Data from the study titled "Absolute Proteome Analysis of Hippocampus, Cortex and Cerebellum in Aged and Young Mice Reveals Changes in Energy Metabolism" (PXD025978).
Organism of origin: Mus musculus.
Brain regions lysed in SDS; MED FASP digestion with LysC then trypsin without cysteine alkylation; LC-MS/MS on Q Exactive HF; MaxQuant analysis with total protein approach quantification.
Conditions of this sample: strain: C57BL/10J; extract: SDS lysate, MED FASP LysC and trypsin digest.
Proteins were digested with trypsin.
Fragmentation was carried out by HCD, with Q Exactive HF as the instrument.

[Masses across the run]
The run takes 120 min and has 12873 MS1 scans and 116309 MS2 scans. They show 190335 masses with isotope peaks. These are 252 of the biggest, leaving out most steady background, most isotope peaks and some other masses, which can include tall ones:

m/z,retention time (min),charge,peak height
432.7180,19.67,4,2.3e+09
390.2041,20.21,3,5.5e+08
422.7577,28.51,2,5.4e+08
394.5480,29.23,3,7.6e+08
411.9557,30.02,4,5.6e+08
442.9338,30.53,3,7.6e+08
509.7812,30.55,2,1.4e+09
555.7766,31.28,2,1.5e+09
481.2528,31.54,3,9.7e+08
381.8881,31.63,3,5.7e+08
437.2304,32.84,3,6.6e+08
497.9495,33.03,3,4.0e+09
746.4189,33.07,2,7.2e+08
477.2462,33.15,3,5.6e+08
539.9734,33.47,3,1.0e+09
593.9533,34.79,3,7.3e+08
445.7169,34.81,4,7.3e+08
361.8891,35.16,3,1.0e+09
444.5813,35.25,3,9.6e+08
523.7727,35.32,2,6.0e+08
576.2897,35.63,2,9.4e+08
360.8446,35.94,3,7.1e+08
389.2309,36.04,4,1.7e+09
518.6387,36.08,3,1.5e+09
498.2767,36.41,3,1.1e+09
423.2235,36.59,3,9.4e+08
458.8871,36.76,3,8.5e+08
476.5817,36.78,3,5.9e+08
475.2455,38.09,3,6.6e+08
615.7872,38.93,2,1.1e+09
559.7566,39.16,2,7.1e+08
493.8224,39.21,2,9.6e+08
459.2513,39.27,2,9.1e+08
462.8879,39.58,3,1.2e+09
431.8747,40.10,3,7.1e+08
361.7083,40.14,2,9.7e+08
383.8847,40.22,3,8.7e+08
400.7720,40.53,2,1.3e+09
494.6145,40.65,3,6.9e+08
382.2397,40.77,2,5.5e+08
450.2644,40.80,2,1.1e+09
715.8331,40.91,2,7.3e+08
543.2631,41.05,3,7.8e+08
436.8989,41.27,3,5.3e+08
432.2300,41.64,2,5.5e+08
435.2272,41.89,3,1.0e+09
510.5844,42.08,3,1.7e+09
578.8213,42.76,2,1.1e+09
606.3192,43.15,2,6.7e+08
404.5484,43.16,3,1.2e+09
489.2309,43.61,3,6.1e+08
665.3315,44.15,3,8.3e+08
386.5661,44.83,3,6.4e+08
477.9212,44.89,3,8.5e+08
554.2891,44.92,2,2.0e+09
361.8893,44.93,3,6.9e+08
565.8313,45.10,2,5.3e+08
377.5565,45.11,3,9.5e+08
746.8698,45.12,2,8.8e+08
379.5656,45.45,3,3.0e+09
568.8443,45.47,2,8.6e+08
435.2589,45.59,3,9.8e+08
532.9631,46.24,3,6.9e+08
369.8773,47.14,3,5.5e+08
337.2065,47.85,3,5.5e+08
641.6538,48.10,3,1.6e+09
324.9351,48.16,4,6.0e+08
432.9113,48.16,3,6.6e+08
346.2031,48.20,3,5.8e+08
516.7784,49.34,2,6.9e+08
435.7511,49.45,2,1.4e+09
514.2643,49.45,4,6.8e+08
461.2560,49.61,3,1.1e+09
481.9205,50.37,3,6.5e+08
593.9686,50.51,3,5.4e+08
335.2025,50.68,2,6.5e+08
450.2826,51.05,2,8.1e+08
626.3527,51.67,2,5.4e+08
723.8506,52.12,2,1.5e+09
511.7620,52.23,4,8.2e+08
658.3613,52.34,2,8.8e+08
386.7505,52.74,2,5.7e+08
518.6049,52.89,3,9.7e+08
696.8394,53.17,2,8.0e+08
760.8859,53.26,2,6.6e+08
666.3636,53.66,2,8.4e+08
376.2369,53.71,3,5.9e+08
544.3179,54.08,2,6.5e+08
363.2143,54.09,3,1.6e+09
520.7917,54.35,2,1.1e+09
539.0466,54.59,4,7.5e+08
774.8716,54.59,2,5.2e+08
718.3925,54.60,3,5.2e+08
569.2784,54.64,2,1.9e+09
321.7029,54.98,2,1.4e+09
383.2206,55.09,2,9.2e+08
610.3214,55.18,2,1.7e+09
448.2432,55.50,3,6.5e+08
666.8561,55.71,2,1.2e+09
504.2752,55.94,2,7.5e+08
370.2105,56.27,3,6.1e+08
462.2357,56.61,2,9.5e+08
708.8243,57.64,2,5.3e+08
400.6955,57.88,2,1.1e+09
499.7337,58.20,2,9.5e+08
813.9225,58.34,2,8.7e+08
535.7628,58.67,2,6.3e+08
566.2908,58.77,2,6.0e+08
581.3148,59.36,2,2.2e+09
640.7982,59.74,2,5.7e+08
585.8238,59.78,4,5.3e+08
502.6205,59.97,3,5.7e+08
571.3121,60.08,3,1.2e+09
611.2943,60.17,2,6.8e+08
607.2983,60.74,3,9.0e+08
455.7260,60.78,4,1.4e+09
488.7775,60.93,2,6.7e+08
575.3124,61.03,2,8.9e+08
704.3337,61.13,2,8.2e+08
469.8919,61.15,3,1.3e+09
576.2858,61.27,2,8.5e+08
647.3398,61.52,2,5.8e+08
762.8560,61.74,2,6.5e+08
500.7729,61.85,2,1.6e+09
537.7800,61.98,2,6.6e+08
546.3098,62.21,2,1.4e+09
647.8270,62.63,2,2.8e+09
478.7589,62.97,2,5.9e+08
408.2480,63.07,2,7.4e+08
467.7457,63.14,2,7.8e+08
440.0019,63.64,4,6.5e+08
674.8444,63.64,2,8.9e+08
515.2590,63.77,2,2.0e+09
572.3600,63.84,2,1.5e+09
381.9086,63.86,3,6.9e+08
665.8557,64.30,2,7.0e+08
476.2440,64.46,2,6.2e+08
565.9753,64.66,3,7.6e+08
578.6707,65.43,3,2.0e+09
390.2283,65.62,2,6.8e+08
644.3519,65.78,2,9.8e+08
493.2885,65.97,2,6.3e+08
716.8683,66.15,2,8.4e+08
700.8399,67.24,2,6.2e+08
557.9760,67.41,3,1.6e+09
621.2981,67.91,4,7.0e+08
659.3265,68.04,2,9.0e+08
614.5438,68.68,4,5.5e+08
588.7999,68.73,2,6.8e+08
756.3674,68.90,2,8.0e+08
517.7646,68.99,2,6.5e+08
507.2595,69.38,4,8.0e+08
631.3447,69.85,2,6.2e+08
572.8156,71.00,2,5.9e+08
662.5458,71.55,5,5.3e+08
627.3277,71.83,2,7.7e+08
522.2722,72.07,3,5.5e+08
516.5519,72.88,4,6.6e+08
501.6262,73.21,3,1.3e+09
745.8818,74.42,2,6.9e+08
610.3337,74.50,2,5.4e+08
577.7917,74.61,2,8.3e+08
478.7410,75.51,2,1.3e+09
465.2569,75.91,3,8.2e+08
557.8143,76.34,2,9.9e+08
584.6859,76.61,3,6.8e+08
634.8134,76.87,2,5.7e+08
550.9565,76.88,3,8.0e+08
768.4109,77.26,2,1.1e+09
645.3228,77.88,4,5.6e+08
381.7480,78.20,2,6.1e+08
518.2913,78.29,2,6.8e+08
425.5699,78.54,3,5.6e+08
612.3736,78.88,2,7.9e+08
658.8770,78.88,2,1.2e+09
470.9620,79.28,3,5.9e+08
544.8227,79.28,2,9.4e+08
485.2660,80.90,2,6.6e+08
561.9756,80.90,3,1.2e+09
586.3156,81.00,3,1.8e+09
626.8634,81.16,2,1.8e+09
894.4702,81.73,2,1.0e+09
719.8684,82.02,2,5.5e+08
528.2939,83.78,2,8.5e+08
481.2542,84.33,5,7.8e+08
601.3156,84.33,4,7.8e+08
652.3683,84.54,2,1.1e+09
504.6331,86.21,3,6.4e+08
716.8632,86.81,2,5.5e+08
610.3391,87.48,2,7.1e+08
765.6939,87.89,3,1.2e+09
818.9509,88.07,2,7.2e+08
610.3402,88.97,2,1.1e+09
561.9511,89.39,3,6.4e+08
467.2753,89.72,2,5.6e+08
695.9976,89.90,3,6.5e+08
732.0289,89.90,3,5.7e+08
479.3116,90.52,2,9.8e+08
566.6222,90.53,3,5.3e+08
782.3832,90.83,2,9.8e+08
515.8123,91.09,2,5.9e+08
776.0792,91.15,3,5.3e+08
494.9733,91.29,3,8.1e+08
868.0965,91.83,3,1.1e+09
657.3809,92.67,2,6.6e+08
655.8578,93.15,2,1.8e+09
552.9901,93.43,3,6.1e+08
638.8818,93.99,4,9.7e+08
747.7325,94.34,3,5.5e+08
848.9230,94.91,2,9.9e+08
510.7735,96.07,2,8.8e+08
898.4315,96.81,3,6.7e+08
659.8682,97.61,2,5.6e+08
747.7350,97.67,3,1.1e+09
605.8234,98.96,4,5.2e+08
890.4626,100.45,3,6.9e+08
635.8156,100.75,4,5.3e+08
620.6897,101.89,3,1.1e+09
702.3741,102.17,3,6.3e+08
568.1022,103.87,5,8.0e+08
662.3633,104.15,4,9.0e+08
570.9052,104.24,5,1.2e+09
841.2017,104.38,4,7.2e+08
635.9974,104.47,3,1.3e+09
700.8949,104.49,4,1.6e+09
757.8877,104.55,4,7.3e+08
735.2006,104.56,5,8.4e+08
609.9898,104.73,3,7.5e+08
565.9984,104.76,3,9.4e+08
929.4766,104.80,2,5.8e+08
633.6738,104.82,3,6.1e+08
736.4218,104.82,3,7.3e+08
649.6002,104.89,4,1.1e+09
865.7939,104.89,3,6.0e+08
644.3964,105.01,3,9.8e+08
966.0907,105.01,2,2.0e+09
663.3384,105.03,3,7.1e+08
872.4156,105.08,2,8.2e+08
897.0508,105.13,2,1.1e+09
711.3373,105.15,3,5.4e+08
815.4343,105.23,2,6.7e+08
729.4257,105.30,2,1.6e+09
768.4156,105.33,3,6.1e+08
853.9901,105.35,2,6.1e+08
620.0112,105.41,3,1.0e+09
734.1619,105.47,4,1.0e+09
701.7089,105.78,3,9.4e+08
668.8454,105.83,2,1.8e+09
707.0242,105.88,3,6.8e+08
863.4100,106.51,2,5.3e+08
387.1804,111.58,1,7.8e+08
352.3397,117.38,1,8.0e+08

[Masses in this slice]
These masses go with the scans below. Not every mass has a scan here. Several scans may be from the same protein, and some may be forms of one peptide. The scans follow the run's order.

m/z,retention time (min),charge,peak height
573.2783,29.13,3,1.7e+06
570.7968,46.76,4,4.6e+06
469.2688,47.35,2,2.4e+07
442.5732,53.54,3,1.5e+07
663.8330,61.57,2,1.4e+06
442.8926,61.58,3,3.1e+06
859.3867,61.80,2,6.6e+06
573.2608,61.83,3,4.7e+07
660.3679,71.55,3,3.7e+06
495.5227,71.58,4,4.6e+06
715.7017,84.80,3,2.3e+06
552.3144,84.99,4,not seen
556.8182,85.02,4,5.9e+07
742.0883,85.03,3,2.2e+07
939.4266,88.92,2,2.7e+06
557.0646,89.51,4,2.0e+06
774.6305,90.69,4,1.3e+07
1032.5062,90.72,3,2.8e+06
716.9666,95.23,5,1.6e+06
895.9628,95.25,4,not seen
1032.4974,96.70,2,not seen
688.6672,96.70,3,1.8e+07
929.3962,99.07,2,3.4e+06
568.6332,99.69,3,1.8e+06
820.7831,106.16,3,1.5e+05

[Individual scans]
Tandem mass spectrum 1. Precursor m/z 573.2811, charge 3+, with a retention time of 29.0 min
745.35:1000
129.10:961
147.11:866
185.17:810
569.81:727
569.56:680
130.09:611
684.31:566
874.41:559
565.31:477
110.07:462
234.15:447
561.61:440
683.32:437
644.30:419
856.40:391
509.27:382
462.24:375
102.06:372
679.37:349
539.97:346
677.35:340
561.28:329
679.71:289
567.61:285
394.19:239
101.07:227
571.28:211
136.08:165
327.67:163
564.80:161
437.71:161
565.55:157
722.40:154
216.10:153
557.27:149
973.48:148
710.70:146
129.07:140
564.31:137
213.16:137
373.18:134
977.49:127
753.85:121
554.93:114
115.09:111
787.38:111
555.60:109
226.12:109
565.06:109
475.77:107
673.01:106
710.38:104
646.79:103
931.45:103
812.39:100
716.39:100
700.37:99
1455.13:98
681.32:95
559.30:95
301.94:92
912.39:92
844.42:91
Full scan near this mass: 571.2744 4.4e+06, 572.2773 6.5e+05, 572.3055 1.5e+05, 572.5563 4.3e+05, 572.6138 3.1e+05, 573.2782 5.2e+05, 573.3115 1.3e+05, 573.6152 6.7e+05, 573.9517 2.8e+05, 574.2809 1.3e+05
Potential peptides: {"TRPESICSVTSSGHEK": "strong, 90%"}
Peak assignments: {"745.35": "y7+", "129.10": "y1-H2O+", "147.11": "y1+", "130.09": "y1-NH3+", "874.41": "b8+", "110.07": "immonium H", "644.30": "y6+", "856.40": "b8-H2O+", "102.06": "immonium E", "567.61": "p-NH3+++", "394.19": "b7++", "571.28": "b5+", "437.71": "b8++", "557.27": "y5+", "973.48": "b9+", "373.18": "y7++", "787.38": "b7+", "931.45": "y9+", "844.42": "y8+"}

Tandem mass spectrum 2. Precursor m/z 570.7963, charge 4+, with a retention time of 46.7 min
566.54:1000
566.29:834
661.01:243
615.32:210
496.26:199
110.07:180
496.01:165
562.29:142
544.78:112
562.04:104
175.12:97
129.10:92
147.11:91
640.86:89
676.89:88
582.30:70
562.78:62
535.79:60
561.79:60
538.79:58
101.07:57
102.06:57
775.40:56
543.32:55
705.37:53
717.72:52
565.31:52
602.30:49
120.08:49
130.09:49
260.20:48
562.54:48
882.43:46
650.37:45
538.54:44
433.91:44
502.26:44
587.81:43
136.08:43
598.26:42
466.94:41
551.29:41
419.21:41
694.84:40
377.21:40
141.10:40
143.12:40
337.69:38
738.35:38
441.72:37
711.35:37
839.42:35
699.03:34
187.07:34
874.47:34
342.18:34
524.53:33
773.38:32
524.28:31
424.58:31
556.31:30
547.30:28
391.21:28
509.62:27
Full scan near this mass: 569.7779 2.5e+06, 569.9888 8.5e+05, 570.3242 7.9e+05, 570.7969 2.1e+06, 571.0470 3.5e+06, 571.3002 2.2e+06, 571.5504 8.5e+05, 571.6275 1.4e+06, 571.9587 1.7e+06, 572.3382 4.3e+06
Potential peptides: {"EGIHVRLSGQDVERGTFSHR": "very strong, 99%"}
Peak assignments: {"566.54": "p-NH3++++", "566.29": "p-H2O++++", "661.01": "y17+++", "615.32": "y16+++", "496.26": "y17++++ 13C", "110.07": "immonium H", "496.01": "y17++++", "544.78": "y9++", "175.12": "y1+", "582.30": "y15+++", "538.79": "y19++++ 13C", "101.07": "immonium Q", "102.06": "a1+", "717.72": "y19+++", "602.30": "y10++", "120.08": "immonium F", "538.54": "y19++++", "587.81": "b11-H2O++", "419.21": "b4-H2O+", "694.84": "y12++", "337.69": "b6-H2O++", "738.35": "y13++", "187.07": "b2+", "524.53": "y18++++ 13C", "524.28": "y18++++"}

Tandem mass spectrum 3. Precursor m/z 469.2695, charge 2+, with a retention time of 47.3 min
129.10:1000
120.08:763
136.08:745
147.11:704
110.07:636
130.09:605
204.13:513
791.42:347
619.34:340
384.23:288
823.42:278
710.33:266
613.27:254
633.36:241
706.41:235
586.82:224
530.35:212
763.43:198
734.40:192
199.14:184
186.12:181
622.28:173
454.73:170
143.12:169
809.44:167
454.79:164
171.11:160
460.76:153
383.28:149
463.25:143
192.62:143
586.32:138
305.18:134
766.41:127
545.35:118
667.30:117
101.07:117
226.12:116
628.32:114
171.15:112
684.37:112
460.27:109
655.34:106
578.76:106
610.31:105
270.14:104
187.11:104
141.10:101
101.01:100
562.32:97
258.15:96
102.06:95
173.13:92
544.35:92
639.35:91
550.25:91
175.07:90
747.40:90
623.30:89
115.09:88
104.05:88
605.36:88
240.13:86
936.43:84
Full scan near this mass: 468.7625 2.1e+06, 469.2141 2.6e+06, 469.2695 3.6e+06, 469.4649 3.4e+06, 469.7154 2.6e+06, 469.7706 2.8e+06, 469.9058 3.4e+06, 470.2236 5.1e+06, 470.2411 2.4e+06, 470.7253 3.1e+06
Potential peptides: {"RLLFCTGK": "weak, 50%", "RLIFCTGK": "weak, 50%"}
Mass alone cannot separate the I and L versions.
Peak assignments for the leading candidate: {"129.10": "y1-H2O+", "120.08": "immonium F", "147.11": "y1+", "130.09": "y1-NH3+", "204.13": "y2+", "791.42": "b7+", "633.36": "b5+", "706.41": "a6+", "530.35": "b4+", "763.43": "a7+", "734.40": "b6+", "186.12": "y2-H2O+", "460.76": "p-NH3++", "383.28": "b3+", "305.18": "y3+", "187.11": "y2-NH3+", "605.36": "a5+"}

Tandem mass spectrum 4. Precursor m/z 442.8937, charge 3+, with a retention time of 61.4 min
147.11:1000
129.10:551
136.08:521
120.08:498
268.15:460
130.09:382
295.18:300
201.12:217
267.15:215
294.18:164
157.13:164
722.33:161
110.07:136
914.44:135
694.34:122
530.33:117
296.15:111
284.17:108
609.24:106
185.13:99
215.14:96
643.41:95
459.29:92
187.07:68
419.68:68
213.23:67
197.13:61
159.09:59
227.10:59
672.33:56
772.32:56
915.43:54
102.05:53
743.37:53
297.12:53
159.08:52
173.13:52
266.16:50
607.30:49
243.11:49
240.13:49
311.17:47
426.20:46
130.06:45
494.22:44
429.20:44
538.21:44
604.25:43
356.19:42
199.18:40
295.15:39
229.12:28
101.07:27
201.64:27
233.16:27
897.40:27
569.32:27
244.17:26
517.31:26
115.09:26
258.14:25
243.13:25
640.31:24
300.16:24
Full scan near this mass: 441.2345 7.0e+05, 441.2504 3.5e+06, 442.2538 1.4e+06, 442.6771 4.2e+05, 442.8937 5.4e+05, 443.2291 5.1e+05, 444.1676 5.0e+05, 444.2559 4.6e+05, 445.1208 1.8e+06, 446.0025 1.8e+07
Potential peptides: {"IADLGNACWVHK": "very strong, 99%"}
Peak assignments: {"147.11": "y1+", "129.10": "y1-H2O+", "130.09": "y1-NH3+", "267.15": "y2-NH3+", "157.13": "a2+", "110.07": "immonium H", "914.44": "y8+", "284.17": "y2+", "185.13": "b2+", "159.09": "immonium W", "672.33": "y5+", "743.37": "y6+", "266.16": "y2-H2O+", "243.11": "int(GNA)", "429.20": "y7++", "356.19": "int(LGNA)", "897.40": "y8-NH3+", "569.32": "y4+", "300.16": "b3+"}

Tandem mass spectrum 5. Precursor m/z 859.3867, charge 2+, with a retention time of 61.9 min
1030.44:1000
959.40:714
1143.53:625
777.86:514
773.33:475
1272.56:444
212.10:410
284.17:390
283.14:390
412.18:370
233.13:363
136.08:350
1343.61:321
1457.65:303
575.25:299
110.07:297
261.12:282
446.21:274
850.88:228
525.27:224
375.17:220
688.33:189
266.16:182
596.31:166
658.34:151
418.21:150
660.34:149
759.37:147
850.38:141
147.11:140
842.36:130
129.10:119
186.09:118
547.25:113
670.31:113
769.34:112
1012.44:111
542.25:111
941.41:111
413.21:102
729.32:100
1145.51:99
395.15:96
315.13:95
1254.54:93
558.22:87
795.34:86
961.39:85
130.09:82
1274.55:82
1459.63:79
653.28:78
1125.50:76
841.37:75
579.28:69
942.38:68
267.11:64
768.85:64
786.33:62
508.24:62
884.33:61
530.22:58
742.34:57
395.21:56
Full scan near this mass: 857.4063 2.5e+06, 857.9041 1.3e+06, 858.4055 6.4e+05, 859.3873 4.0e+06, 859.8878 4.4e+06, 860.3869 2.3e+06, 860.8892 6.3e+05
Potential peptides: {"YPNAELAWCQEEHK": "very strong, 99%"}
Peak assignments: {"1030.44": "y8+", "959.40": "y7+", "1143.53": "y9+", "777.86": "y13++", "773.33": "y6+", "1272.56": "y10+", "212.10": "int(PN)", "284.17": "y2+", "283.14": "int(PNA)", "412.18": "int(PNAE)", "233.13": "a2+", "136.08": "immonium Y", "1343.61": "y11+", "1457.65": "y12+", "575.25": "b5+", "110.07": "immonium H", "261.12": "b2+", "446.21": "b4+", "850.88": "p-NH3++", "525.27": "int(PNAEL)", "375.17": "b3+", "688.33": "b6+", "266.16": "y2-H2O+", "596.31": "int(PNAELA)", "418.21": "a4+", "660.34": "a6+", "759.37": "b7+", "850.38": "p-H2O++", "147.11": "y1+", "129.10": "y1-H2O+", "186.09": "int(NA)", "547.25": "a5+", "670.31": "y5+", "769.34": "y13-NH3++", "1012.44": "y8-H2O+", "542.25": "y4+", "941.41": "y7-H2O+", "413.21": "y3+", "729.32": "y12++", "315.13": "int(NAE)", "558.22": "b5-NH3+", "130.09": "y1-NH3+", "653.28": "y5-NH3+", "942.38": "y7-NH3+", "267.11": "int(EH)", "768.85": "y13-H2O++", "786.33": "b13++", "742.34": "b7-NH3+", "395.21": "y3-H2O+"}

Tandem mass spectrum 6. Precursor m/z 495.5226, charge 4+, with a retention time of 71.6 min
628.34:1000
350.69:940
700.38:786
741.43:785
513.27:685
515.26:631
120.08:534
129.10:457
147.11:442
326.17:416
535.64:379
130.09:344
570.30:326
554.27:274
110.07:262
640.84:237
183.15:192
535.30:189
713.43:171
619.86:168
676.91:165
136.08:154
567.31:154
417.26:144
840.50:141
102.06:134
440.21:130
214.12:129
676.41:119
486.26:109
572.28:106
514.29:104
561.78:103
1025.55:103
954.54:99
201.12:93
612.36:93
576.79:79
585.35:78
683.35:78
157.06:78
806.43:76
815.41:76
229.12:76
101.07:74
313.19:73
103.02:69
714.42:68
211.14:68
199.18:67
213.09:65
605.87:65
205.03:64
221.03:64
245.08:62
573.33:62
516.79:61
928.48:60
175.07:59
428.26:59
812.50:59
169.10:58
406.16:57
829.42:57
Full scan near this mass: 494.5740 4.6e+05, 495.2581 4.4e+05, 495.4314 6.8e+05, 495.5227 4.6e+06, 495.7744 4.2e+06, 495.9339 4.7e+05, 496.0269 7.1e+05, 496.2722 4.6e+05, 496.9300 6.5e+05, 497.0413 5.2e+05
Potential peptides: {"TRAADLLVNPLDPRNADK": "very strong, 99%"}
Peak assignments: {"628.34": "b6+", "350.69": "y6++", "700.38": "y6+", "741.43": "b7+", "513.27": "y9++", "515.26": "b5+", "129.10": "y1-H2O+", "147.11": "y1+", "326.17": "int(PLD)", "130.09": "y1-NH3+", "570.30": "y10++", "554.27": "int(PRNAD)", "183.15": "int(PL-CO)", "713.43": "a7+", "840.50": "b8+", "440.21": "int(NPLD)", "214.12": "int(VN)", "561.78": "y10-NH3++", "1025.55": "y9+", "954.54": "b9+", "201.12": "int(DL-CO)", "683.35": "y6-NH3+", "815.41": "y7+", "229.12": "int(DL)", "211.14": "int(PL)", "213.09": "int(DP)", "928.48": "y8+", "812.50": "a8+"}

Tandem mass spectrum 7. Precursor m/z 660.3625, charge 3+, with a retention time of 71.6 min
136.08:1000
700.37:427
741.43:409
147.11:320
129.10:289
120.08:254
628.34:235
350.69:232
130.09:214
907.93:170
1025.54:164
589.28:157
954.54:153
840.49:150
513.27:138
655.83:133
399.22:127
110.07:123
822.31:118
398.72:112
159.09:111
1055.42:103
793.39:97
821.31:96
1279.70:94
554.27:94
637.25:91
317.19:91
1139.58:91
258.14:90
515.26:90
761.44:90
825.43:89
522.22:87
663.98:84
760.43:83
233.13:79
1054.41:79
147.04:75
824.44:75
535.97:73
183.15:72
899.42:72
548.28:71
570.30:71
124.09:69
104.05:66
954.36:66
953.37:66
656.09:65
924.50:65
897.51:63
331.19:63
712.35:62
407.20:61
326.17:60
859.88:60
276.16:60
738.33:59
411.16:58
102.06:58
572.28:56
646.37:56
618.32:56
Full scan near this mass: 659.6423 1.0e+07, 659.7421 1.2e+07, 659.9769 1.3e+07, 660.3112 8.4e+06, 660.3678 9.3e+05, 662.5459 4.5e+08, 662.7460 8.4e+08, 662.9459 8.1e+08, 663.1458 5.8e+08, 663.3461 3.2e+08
The same neutral mass as scan 6, at another charge and at about the same time. The peaks in common include that scan's b8+, b9+, y1+, y6+, y6++, y9+, y9++ and y10++.
Potential peptides: {"TRAADLLVNPLDPRNADK": "strong, 90%"}
Peak assignments: {"700.37": "y6+", "741.43": "b7+", "147.11": "y1+", "129.10": "y1-H2O+", "628.34": "b6+", "350.69": "y6++", "130.09": "y1-NH3+", "1025.54": "y9+", "954.54": "b9+", "840.49": "b8+", "513.27": "y9++", "1279.70": "b12+", "554.27": "int(PRNAD)", "1139.58": "y10+", "515.26": "b5+", "570.30": "y10++", "326.17": "int(PLD)"}

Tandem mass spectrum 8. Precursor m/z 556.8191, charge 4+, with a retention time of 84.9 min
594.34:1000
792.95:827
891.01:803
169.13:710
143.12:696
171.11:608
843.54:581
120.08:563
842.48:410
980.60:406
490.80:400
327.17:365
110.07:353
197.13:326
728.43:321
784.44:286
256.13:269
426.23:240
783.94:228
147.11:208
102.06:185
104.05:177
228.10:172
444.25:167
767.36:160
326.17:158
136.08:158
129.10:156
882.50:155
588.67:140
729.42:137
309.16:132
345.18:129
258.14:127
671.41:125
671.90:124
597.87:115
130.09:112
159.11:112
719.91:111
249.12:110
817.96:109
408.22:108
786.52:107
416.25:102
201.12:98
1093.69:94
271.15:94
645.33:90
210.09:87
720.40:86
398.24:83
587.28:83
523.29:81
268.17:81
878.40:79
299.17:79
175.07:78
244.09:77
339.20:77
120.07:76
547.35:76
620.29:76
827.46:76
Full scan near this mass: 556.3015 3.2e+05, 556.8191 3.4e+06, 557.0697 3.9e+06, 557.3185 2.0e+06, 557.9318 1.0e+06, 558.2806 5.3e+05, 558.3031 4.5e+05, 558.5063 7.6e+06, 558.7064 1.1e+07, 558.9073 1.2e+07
Potential peptides: {"VASSVPVENFTIHGGLSRILK": "very strong, 99%"}
Peak assignments: {"594.34": "y16+++", "792.95": "y14++", "891.01": "y16++", "169.13": "int(VP-CO)", "143.12": "a2+", "171.11": "b2+", "843.54": "y8+", "120.08": "immonium F", "842.48": "y15++", "980.60": "y9+", "490.80": "y9++", "327.17": "b4-H2O+", "110.07": "immonium H", "197.13": "int(VP)", "728.43": "y13++", "784.44": "y14-NH3++", "426.23": "b5-H2O+", "783.94": "y14-H2O++", "147.11": "y1+", "102.06": "immonium E", "444.25": "b5+", "326.17": "int(PVE)", "129.10": "y1-H2O+", "882.50": "y16-NH3++", "345.18": "b4+", "258.14": "b3+", "671.41": "y12++", "597.87": "y11++", "130.09": "y1-NH3+", "719.91": "y13-NH3++", "249.12": "int(FT)", "786.52": "y7+", "416.25": "a5+", "201.12": "int(LS)", "1093.69": "y10+", "587.28": "int(PVENF)", "523.29": "b6-H2O+", "175.07": "int(SS)", "244.09": "int(EN)", "547.35": "y10++"}

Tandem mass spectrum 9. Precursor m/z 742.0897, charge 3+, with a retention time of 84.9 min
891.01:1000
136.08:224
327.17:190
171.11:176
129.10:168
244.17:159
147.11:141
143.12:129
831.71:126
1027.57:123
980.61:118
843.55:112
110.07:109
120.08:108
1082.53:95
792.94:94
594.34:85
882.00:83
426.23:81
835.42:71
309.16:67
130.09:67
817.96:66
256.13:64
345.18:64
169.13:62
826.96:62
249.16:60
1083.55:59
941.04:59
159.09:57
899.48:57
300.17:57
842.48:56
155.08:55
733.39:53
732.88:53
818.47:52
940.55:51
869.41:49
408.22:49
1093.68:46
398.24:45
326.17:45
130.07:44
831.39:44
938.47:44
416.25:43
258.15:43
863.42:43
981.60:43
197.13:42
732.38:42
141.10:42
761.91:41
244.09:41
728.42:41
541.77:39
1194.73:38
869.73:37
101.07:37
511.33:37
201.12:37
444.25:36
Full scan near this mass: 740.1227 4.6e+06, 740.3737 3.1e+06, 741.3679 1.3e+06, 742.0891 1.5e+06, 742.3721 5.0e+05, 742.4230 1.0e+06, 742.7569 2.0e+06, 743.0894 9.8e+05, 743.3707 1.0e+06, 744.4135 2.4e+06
Same neutral mass as scan 8, in a different charge state and at about the same time. The peaks in common include that scan's y1+, y8+, y9+, y10+, y13++, y14++, y15++ and y16++.
Potential peptides: {"VASSVPVENFTIHGGLSRILK": "very strong, 99%"}
Peak assignments: {"891.01": "y16++", "327.17": "b4-H2O+", "171.11": "b2+", "129.10": "y1-H2O+", "147.11": "y1+", "143.12": "a2+", "1027.57": "y19++", "980.61": "y9+", "843.55": "y8+", "110.07": "immonium H", "120.08": "immonium F", "792.94": "y14++", "882.00": "y16-H2O++", "426.23": "b5-H2O+", "130.09": "y1-NH3+", "345.18": "b4+", "169.13": "int(VP-CO)", "842.48": "y15++", "940.55": "y17++", "1093.68": "y10+", "326.17": "int(PVE)", "416.25": "a5+", "258.15": "b3+", "197.13": "int(VP)", "244.09": "int(EN)", "728.42": "y13++", "1194.73": "y11+", "201.12": "int(LS)", "444.25": "b5+"}

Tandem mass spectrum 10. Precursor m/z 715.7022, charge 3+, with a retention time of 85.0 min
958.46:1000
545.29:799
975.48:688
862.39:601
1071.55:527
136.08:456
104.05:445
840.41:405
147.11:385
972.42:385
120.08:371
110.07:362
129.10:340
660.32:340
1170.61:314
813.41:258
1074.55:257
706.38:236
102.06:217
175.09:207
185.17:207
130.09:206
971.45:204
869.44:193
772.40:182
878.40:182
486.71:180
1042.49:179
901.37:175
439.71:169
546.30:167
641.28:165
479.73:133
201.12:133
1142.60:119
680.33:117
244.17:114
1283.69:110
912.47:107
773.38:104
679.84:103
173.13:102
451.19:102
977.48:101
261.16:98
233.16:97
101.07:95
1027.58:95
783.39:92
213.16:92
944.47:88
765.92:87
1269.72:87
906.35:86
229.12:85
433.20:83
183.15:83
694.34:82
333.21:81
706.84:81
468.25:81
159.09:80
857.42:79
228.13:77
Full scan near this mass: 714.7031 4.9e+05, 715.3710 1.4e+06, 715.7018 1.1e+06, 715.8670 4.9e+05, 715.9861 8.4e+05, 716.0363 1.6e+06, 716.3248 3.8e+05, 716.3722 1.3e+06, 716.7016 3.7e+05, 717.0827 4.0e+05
Potential peptides: {"GRISVGSDADLVIW[Oxidation]DPDSVK": "weak, 40%"}
Peak assignments: {"958.46": "b10+", "545.29": "y5+", "975.48": "y8+", "862.39": "y7+", "1071.55": "b11+", "147.11": "y1+", "129.10": "y1-H2O+", "660.32": "y6+", "1170.61": "b12+", "1074.55": "y9+", "185.17": "int(LV-CO)", "130.09": "y1-NH3+", "772.40": "b8+", "479.73": "b10++", "201.12": "int(IS)", "1283.69": "b13+", "173.13": "int(IS-CO)", "213.16": "int(LV)", "229.12": "int(DL)", "333.21": "y3+", "159.09": "immonium W", "857.42": "y16-H2O++"}

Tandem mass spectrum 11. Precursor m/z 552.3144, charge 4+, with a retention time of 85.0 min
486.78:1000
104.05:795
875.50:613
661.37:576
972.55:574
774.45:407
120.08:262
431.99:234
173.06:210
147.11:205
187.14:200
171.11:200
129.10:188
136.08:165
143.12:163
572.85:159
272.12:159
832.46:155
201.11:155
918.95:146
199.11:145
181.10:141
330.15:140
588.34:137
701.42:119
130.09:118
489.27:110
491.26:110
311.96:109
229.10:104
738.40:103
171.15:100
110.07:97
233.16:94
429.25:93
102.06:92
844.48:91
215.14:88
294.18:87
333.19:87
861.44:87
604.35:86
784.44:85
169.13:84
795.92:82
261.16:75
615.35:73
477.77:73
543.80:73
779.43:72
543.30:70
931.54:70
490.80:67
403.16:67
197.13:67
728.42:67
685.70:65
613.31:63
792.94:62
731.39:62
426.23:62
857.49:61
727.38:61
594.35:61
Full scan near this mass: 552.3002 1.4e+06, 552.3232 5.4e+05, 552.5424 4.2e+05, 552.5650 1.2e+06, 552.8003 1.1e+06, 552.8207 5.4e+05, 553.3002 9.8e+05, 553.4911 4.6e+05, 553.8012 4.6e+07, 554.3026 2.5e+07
Potential peptides: {"VAS[Dehydrated]SVPVENFTIHGGLSRILK": "very weak, 10%", "VASS[Dehydrated]VPVENFTIHGGLSRILK": "very weak, 10%", "VASSVPVE[Dehydrated]NFTIHGGLSRILK": "very weak, 10%"}
These differ only in where the modification sits.
Peak assignments for the leading candidate: {"120.08": "immonium F", "147.11": "y1+", "187.14": "y3++", "171.11": "b2+", "129.10": "y1-H2O+", "143.12": "a2+", "130.09": "y1-NH3+", "110.07": "immonium H", "102.06": "immonium E", "604.35": "b7-H2O+", "784.44": "y14-NH3++", "795.92": "b16++", "931.54": "y17-H2O++", "490.80": "y9++", "728.42": "y13++", "792.94": "y14++", "426.23": "b5+", "594.35": "y16+++"}

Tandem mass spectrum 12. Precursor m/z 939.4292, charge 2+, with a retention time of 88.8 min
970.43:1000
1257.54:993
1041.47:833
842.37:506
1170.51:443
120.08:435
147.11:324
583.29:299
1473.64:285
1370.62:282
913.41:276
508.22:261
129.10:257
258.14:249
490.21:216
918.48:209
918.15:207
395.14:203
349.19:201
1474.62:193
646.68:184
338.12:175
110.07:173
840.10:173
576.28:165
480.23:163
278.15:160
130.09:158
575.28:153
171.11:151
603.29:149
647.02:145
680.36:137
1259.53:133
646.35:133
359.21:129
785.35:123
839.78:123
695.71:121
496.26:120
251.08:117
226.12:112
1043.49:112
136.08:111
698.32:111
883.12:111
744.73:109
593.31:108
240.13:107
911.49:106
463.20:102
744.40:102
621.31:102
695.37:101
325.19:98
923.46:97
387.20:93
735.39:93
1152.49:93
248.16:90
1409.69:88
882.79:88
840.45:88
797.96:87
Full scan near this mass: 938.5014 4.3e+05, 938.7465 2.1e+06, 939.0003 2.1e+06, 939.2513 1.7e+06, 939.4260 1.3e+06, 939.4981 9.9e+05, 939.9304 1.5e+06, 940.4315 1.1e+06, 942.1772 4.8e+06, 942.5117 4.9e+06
Potential peptides: {"LGSFCLSEAGAGSDSFAMK": "very strong, 99%"}
Peak assignments: {"970.43": "y10+", "1257.54": "y13+", "1041.47": "y11+", "842.37": "y8+", "1170.51": "y12+", "120.08": "immonium F", "147.11": "y1+", "583.29": "y5+", "1473.64": "y15+", "1370.62": "y14+", "913.41": "y9+", "508.22": "b5+", "129.10": "y1-H2O+", "258.14": "b3+", "490.21": "b5-H2O+", "395.14": "int(GSFC)", "349.19": "y3+", "338.12": "int(SFC)", "480.23": "a5+", "278.15": "y2+", "130.09": "y1-NH3+", "171.11": "b2+", "603.29": "b6-H2O+", "785.35": "y7+", "496.26": "y4+", "251.08": "int(FC)", "698.32": "y6+", "593.31": "a6+", "240.13": "b3-H2O+", "621.31": "b6+", "387.20": "b4-H2O+"}

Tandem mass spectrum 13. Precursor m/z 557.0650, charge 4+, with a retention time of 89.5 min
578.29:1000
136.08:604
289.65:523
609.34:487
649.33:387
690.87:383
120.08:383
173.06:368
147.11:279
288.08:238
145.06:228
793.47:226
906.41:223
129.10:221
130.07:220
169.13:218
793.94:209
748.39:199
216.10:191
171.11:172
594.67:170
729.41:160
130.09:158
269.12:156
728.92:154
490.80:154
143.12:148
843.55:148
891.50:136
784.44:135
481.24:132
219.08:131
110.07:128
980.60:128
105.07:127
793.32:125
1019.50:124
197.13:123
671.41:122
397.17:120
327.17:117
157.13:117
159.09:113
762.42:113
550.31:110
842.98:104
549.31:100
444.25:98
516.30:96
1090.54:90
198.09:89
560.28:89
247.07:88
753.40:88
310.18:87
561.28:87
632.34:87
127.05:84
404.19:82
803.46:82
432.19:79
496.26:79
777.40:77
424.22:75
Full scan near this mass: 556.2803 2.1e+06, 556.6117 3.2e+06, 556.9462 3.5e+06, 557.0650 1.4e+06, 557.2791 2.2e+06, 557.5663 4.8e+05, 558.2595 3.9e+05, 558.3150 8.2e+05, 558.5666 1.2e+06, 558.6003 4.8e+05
Relative to scan 8, the neutral mass is about 0.98 Da heavier. Recurring here: that scan's b2+, b5+, y1+, y8+, y9+, y9++ and y12++. Shifted by that mass, divided by the ion's charge: that scan's y13++ to 728.92, y15++ to 842.98, y16++ to 891.50, y16+++ to 594.67.
Potential peptides: {"VASSVPVEN[Deamidated]FTIHGGLSRILK": "strong, 90%"}
Peak assignments: {"120.08": "immonium F", "147.11": "y1+", "129.10": "y1-H2O+", "171.11": "b2+", "594.67": "y16+++", "130.09": "y1-NH3+", "728.92": "y13++", "490.80": "y9++", "143.12": "a2+", "843.55": "y8+", "891.50": "y16++", "784.44": "y14-H2O++", "110.07": "immonium H", "980.60": "y9+", "671.41": "y12++", "327.17": "b4-H2O+", "842.98": "y15++", "444.25": "b5+"}

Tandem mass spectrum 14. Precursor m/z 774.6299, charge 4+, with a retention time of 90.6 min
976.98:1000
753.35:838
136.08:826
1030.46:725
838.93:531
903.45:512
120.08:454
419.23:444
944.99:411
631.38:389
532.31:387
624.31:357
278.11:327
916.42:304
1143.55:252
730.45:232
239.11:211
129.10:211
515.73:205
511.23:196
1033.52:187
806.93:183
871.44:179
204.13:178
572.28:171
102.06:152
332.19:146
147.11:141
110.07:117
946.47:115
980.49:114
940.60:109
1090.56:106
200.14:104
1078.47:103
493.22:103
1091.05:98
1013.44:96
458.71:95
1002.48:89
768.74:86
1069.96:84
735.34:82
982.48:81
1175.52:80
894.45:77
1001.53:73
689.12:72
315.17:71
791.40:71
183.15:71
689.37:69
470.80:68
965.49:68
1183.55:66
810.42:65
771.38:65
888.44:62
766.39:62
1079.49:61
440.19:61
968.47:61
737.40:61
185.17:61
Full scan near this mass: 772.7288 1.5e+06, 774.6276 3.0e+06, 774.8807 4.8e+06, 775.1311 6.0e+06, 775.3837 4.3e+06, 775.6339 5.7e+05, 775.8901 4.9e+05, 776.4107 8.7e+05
Potential peptides: {"THNSALEYNIFEGM[Oxidation]ECRGSPLVVISQGK": "very strong, 99%"}
Peak assignments: {"976.98": "y18++", "753.35": "b7+", "136.08": "immonium Y", "1030.46": "b9+", "838.93": "y16++", "903.45": "y17++", "120.08": "immonium F", "419.23": "y4+", "944.99": "y18-CH4SO++", "631.38": "y6+", "532.31": "y5+", "624.31": "b6+", "278.11": "int(YN)", "916.42": "b8+", "1143.55": "b10+", "730.45": "y7+", "239.11": "b2+", "129.10": "y1-H2O+", "515.73": "b9++", "511.23": "b5+", "1033.52": "y19++", "806.93": "y16-CH4SO++", "871.44": "y17-CH4SO++", "204.13": "y2+", "572.28": "b10++", "102.06": "immonium E", "332.19": "y3+", "147.11": "y1+", "110.07": "immonium H", "1078.47": "b19++", "493.22": "b5-H2O+", "1013.44": "b9-NH3+", "458.71": "b8++", "735.34": "b7-H2O+", "894.45": "y17-H2O++", "1001.53": "y19-CH4SO++", "315.17": "y3-NH3+", "470.80": "y9++", "810.42": "y15++", "440.19": "b4+", "968.47": "y18-NH3++"}

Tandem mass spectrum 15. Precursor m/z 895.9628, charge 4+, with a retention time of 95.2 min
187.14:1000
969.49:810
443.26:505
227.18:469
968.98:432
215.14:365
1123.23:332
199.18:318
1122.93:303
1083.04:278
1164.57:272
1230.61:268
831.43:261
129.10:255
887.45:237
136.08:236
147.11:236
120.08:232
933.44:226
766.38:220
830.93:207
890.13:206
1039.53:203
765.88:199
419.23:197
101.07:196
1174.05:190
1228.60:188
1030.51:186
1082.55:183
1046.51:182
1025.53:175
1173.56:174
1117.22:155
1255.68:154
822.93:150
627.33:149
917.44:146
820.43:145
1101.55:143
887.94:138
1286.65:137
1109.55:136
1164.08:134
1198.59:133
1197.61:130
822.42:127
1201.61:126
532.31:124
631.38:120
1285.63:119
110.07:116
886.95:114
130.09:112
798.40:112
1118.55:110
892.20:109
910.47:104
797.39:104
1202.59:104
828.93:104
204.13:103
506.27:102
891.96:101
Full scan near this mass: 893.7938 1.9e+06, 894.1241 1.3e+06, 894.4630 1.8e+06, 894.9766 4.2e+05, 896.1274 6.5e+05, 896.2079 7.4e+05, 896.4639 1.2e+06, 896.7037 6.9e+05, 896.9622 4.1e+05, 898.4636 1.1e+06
Potential peptides: {"TISAKTHNSALEYNIFEGMECRGSPLVVISQGK picked at isotope +1": "strong, 90%"}
Peak assignments: {"187.14": "a2+", "969.49": "y18++ 13C", "968.98": "y18++", "215.14": "b2+", "1083.04": "y20++ 13C", "1164.57": "y21++ 13C", "831.43": "y16++ 13C", "129.10": "y1-H2O+", "887.45": "b16-NH3++", "136.08": "immonium Y", "147.11": "y1+", "120.08": "immonium F", "766.38": "b14++ 13C", "830.93": "y16++", "765.88": "b14++", "419.23": "y4+", "101.07": "immonium Q", "1228.60": "y22++", "1082.55": "y20++", "1025.53": "y19++", "822.93": "b15++ 13C", "627.33": "b12++", "1164.08": "y21++", "822.42": "b15++", "532.31": "y5+", "631.38": "y6+", "110.07": "immonium H", "886.95": "b16-H2O++", "130.09": "y1-NH3+", "204.13": "y2+", "506.27": "b10++"}

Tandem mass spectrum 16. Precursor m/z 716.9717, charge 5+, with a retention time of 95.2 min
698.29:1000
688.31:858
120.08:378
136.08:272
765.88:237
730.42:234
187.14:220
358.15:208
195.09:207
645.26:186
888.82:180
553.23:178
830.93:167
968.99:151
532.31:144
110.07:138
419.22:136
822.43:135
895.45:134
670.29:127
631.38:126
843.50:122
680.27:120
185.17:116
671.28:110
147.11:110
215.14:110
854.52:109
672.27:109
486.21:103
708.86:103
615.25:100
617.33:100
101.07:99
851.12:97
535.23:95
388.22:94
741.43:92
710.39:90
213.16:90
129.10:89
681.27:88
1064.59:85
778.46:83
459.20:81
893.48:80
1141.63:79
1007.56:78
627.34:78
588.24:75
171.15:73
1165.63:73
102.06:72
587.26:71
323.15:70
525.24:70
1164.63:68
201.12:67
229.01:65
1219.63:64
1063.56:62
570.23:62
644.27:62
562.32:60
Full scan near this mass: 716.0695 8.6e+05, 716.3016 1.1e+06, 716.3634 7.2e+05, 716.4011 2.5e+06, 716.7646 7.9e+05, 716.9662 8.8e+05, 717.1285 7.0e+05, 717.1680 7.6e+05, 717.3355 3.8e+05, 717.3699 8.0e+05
Potential peptides: {"TISAKTHNSALEYNIFEGMECRGSPLVVISQGK picked at isotope +1": "strong, 90%"}
Peak assignments: {"120.08": "immonium F", "136.08": "immonium Y", "765.88": "b14++", "187.14": "a2+", "830.93": "y16++", "968.99": "y18++", "532.31": "y5+", "110.07": "immonium H", "419.22": "y4+", "822.43": "b15++", "895.45": "y17++", "631.38": "y6+", "147.11": "y1+", "215.14": "b2+", "708.86": "b13++", "101.07": "immonium Q", "388.22": "int(SAKT)", "129.10": "y1-H2O+", "102.06": "immonium E"}

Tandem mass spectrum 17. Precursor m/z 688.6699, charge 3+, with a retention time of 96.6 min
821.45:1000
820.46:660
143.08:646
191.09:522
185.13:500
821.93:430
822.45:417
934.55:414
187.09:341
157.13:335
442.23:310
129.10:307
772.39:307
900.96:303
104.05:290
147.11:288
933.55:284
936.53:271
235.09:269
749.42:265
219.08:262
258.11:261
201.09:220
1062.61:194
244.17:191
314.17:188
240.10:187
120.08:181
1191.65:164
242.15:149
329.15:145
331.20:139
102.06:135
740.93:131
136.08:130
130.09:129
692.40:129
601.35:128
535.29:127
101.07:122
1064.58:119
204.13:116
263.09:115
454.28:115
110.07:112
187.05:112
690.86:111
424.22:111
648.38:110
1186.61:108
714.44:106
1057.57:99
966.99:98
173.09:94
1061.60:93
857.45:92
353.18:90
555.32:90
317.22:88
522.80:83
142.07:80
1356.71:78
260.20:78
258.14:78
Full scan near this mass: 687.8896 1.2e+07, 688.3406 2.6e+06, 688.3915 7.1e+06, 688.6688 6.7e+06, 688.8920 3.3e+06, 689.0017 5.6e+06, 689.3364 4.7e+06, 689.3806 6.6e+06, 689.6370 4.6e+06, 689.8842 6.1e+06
Potential peptides: {"SMTCPSTGLEEDVLFHIGK": "strong, 90%"}
Peak assignments: {"191.09": "a2+", "129.10": "y1-H2O+", "104.05": "immonium M", "147.11": "y1+", "219.08": "b2+", "120.08": "immonium F", "102.06": "immonium E", "130.09": "y1-NH3+", "601.35": "y5+", "204.13": "y2+", "454.28": "y4+", "110.07": "immonium H", "1186.61": "y10+", "714.44": "y6+", "1057.57": "y9+", "317.22": "y3+", "1356.71": "y12+"}
Likely co-fragmented peptide: LAEQIATLCATLK, charge 2, m/z 687.89; its peaks: b2+ 185.13, y2+ 260.20, b3+ 314.17, b4+ 442.23, y5+ 535.29, b5+ 555.32, y6+ 648.38, y7+ 749.42, y8+ 820.46, y9+ 933.55, y10+ 1061.60

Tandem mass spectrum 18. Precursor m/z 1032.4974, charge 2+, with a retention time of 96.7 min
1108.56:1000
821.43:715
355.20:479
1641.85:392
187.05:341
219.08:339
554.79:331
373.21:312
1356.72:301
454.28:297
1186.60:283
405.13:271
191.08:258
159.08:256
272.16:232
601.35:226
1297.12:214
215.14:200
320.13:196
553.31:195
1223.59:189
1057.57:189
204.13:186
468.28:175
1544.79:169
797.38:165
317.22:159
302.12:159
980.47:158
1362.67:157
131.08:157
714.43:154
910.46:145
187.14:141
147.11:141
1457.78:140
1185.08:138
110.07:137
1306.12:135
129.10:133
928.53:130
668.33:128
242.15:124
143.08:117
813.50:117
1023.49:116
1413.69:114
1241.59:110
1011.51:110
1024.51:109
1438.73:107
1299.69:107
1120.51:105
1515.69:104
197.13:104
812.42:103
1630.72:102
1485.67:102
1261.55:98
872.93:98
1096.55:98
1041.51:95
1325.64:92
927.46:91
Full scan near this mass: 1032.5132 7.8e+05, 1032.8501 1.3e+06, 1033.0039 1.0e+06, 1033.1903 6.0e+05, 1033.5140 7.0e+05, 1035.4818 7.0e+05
The same neutral mass as scan 17, at another charge and at about the same time. The peaks in common include that scan's y2+, y3+, y4+, y5+, y6+, y9+, y10+ and y12+.
Potential peptides: {"SMTCPSTGLEEDVLFHIGK": "very strong, 99%"}
Peak assignments: {"821.43": "y15++", "1641.85": "y15+", "219.08": "b2+", "1356.72": "y12+", "454.28": "y4+", "1186.60": "y10+", "405.13": "b4-H2O+", "191.08": "a2+", "159.08": "int(TG)", "272.16": "int(TGL)", "601.35": "y5+", "320.13": "b3+", "1057.57": "y9+", "204.13": "y2+", "1544.79": "y14+", "317.22": "y3+", "302.12": "b3-H2O+", "980.47": "y18-NH3++", "131.08": "int(TG-CO)", "714.43": "y6+", "147.11": "y1+", "110.07": "immonium H", "129.10": "y1-H2O+", "928.53": "y8+", "813.50": "y7+", "1023.49": "p-H2O++", "1299.69": "y11+", "812.42": "y15-H2O++", "872.93": "y16++"}

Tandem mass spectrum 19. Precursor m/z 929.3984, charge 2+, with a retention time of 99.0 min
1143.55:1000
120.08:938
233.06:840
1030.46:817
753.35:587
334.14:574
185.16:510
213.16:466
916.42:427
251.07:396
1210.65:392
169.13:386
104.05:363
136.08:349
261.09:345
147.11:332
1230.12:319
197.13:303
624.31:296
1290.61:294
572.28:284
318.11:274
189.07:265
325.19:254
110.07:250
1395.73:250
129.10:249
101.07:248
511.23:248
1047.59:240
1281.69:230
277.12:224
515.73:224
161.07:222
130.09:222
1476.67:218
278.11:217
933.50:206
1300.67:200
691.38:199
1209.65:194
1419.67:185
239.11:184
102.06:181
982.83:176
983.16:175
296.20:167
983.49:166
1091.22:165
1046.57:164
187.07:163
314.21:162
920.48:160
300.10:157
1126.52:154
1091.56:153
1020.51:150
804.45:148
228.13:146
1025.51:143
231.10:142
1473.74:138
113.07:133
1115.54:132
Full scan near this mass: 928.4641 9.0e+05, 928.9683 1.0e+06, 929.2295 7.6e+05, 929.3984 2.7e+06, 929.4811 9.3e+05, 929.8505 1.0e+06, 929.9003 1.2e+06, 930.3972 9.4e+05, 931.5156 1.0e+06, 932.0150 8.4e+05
Relative to scan 14, the neutral mass is about 1237.71 Da lighter. The peaks in common include that scan's b5+, b6+, b7+, b8+, b9+, b9++, b10+ and b10++.
Potential peptides: {"THNSALEYNIFEGMEC": "very strong, 99%"}
Peak assignments: {"1143.55": "b10+", "120.08": "immonium F", "233.06": "y2-H2O+", "1030.46": "b9+", "753.35": "b7+", "334.14": "int(FEG)", "916.42": "b8+", "251.07": "y2+", "104.05": "immonium M", "136.08": "immonium Y", "261.09": "int(ME)", "624.31": "b6+", "1290.61": "b11+", "572.28": "b10++", "318.11": "int(EGM)", "189.07": "int(GM)", "110.07": "immonium H", "511.23": "b5+", "277.12": "int(FE)", "515.73": "b9++", "161.07": "int(GM-CO)", "1476.67": "b13+", "278.11": "int(YN)", "1419.67": "b12+", "239.11": "b2+", "102.06": "immonium E", "187.07": "int(EG)", "300.10": "int(EGM-H2O)", "1126.52": "b10-NH3+", "228.13": "int(NI)", "1115.54": "a10+"}

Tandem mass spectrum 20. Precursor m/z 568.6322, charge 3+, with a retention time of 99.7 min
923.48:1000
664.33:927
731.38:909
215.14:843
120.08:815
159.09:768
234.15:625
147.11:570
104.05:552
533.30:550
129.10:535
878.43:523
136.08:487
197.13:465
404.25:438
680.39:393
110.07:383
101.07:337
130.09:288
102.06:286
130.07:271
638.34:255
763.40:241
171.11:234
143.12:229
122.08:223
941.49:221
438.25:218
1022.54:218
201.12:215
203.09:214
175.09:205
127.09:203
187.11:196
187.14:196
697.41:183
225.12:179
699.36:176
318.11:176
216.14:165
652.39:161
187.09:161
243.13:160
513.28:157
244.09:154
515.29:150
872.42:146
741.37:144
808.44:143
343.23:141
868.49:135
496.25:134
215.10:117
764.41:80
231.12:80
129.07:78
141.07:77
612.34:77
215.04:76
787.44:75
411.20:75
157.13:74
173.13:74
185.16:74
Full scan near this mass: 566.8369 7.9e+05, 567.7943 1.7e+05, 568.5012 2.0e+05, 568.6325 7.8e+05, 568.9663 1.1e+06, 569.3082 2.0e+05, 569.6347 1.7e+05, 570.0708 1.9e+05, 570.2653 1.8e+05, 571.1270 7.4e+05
Potential peptides: {"ELWRIQDVMEGLSK": "very strong, 99%"}
Peak assignments: {"923.48": "b7-H2O+", "664.33": "y6+", "731.38": "y12++", "215.14": "a2+", "159.09": "immonium W", "234.15": "y2+", "147.11": "y1+", "104.05": "immonium M", "533.30": "y5+", "129.10": "y1-H2O+", "878.43": "y8+", "404.25": "y4+", "680.39": "b5-H2O+", "101.07": "immonium Q", "130.09": "y1-NH3+", "102.06": "a1+", "638.34": "y11++", "763.40": "y7+", "171.11": "int(GL)", "143.12": "int(GL-CO)", "941.49": "b7+", "1022.54": "b8-H2O+", "201.12": "int(LS)", "187.11": "int(DV-CO)", "225.12": "b2-H2O+", "318.11": "int(MEG)", "216.14": "y2-H2O+", "243.13": "b2+", "513.28": "int(RIQD)", "244.09": "int(QD)", "515.29": "y5-H2O+", "215.10": "int(DV)", "231.12": "int(VM)", "411.20": "b3-H2O+", "173.13": "int(LS-CO)"}

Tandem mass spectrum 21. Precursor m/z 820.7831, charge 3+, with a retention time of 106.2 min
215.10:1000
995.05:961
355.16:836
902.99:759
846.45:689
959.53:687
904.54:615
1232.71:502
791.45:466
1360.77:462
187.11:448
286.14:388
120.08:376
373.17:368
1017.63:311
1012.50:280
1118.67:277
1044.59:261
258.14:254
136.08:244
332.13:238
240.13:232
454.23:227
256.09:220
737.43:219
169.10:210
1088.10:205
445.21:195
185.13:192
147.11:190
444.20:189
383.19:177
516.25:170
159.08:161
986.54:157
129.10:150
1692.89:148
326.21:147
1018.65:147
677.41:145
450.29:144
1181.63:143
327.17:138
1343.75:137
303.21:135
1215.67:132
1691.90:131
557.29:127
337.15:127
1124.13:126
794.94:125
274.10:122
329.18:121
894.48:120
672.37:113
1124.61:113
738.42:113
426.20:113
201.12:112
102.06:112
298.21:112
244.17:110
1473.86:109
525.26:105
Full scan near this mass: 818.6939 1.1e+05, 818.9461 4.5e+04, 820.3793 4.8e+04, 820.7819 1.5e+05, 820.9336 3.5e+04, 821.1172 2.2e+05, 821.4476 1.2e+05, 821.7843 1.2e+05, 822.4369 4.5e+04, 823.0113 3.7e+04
Potential peptides: {"VDASVALLCDIQNTIINNLFRK": "very strong, 99%"}
Peak assignments: {"215.10": "b2+", "995.05": "y17++", "355.16": "b4-H2O+", "902.99": "y15++", "846.45": "y14++", "959.53": "y16++", "904.54": "y7+", "1232.71": "y10+", "791.45": "y6+", "1360.77": "y11+", "187.11": "a2+", "286.14": "b3+", "120.08": "immonium F", "373.17": "b4+", "1017.63": "y8+", "1118.67": "y9+", "1044.59": "y18++", "258.14": "a3+", "332.13": "int(LCD)", "454.23": "b5-H2O+", "256.09": "int(DAS-H2O)", "737.43": "y12++", "1088.10": "y19++", "185.13": "int(AL)", "147.11": "y1+", "159.08": "int(AS)", "986.54": "y17-NH3++", "129.10": "y1-H2O+", "1692.89": "y14+ 13C", "677.41": "y5+", "450.29": "y3+", "1343.75": "y11-NH3+", "303.21": "y2+", "1691.90": "y14+", "794.94": "y13++", "274.10": "int(DAS)", "329.18": "int(NTI)", "894.48": "y15-NH3++", "672.37": "y11-NH3++", "298.21": "int(ALL)", "1473.86": "y12+", "525.26": "b6-H2O+"}

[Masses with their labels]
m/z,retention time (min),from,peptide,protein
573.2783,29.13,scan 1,TRPESICSVTSSGHEK,Plekha5
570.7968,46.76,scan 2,EGIHVRLSGQDVERGTFSHR,Ogdh
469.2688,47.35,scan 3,RLLFCTGK (I or L uncertain),Ogdh
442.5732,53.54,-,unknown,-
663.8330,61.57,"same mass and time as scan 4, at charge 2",IADLGNACWVHK,Srpk2 (or a close relative)
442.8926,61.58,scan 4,IADLGNACWVHK,Srpk2 (or a close relative)
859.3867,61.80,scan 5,YPNAELAWCQEEHK,Ogdh
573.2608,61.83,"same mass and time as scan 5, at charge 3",YPNAELAWCQEEHK,Ogdh
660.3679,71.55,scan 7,TRAADLLVNPLDPRNADK,Srpk2
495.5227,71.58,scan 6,TRAADLLVNPLDPRNADK,Srpk2
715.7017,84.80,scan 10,GRISVGSDADLVIW[Oxidation]DPDSVK (only a guess),"Dpysl2, if the peptide is right"
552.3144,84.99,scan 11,VAS[Dehydrated]SVPVENFTIHGGLSRILK (only a guess),"Ogdh, if the peptide is right"
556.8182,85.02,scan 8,VASSVPVENFTIHGGLSRILK,Ogdh
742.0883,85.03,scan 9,VASSVPVENFTIHGGLSRILK,Ogdh
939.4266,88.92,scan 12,LGSFCLSEAGAGSDSFAMK,Acadsb
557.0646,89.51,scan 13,VASSVPVEN[Deamidated]FTIHGGLSRILK,Ogdh
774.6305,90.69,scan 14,THNSALEYNIFEGM[Oxidation]ECRGSPLVVISQGK,Dpysl2
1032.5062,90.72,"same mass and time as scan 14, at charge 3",THNSALEYNIFEGM[Oxidation]ECRGSPLVVISQGK,Dpysl2
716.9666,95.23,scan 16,TISAKTHNSALEYNIFEGMECRGSPLVVISQGK picked at isotope +1,Dpysl2
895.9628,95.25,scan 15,TISAKTHNSALEYNIFEGMECRGSPLVVISQGK picked at isotope +1,Dpysl2
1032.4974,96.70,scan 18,SMTCPSTGLEEDVLFHIGK,Ogdh
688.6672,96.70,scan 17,SMTCPSTGLEEDVLFHIGK,Ogdh
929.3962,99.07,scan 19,THNSALEYNIFEGMEC,Dpysl2
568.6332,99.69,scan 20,ELWRIQDVMEGLSK,Plekha5
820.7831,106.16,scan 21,VDASVALLCDIQNTIINNLFRK,Acadsb

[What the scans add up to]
- Scans 1 and 20: 2 peptides of Pleckstrin homology domain containing, family A member 5 (Plekha5, E9Q6H8). These scans cover residues 474-489 and 864-877 of its 1269 residues.
- Scans 2, 3, 5, 8, 9, 13, 17 and 18: 5 peptides of 2-oxoglutarate dehydrogenase complex component E1 (Ogdh, Q60597). These scans cover residues 601-640, 667-686, 900-907 and 948-961 of its 1023 residues. Scan 11 may belong here too.
- Scans 4, 6 and 7: 2 peptides of SRSF protein kinase 2 (Srpk2, O54781). These scans cover residues 499-516 and 521-532 of its 681 residues. 1 of the peptides could also come from a close relative.
- Scans 12 and 21: 2 peptides of Short/branched chain specific acyl-CoA dehydrogenase, mitochondrial (Acadsb, Q9DBL1). These scans cover residues 131-152 and 171-189 of its 432 residues.
- Scans 14, 15, 16 and 19: 3 peptides of Dihydropyrimidinase-related protein 2 (Dpysl2, O08553). These scans cover residues 419-451 of its 572 residues. Scan 10 may belong here too.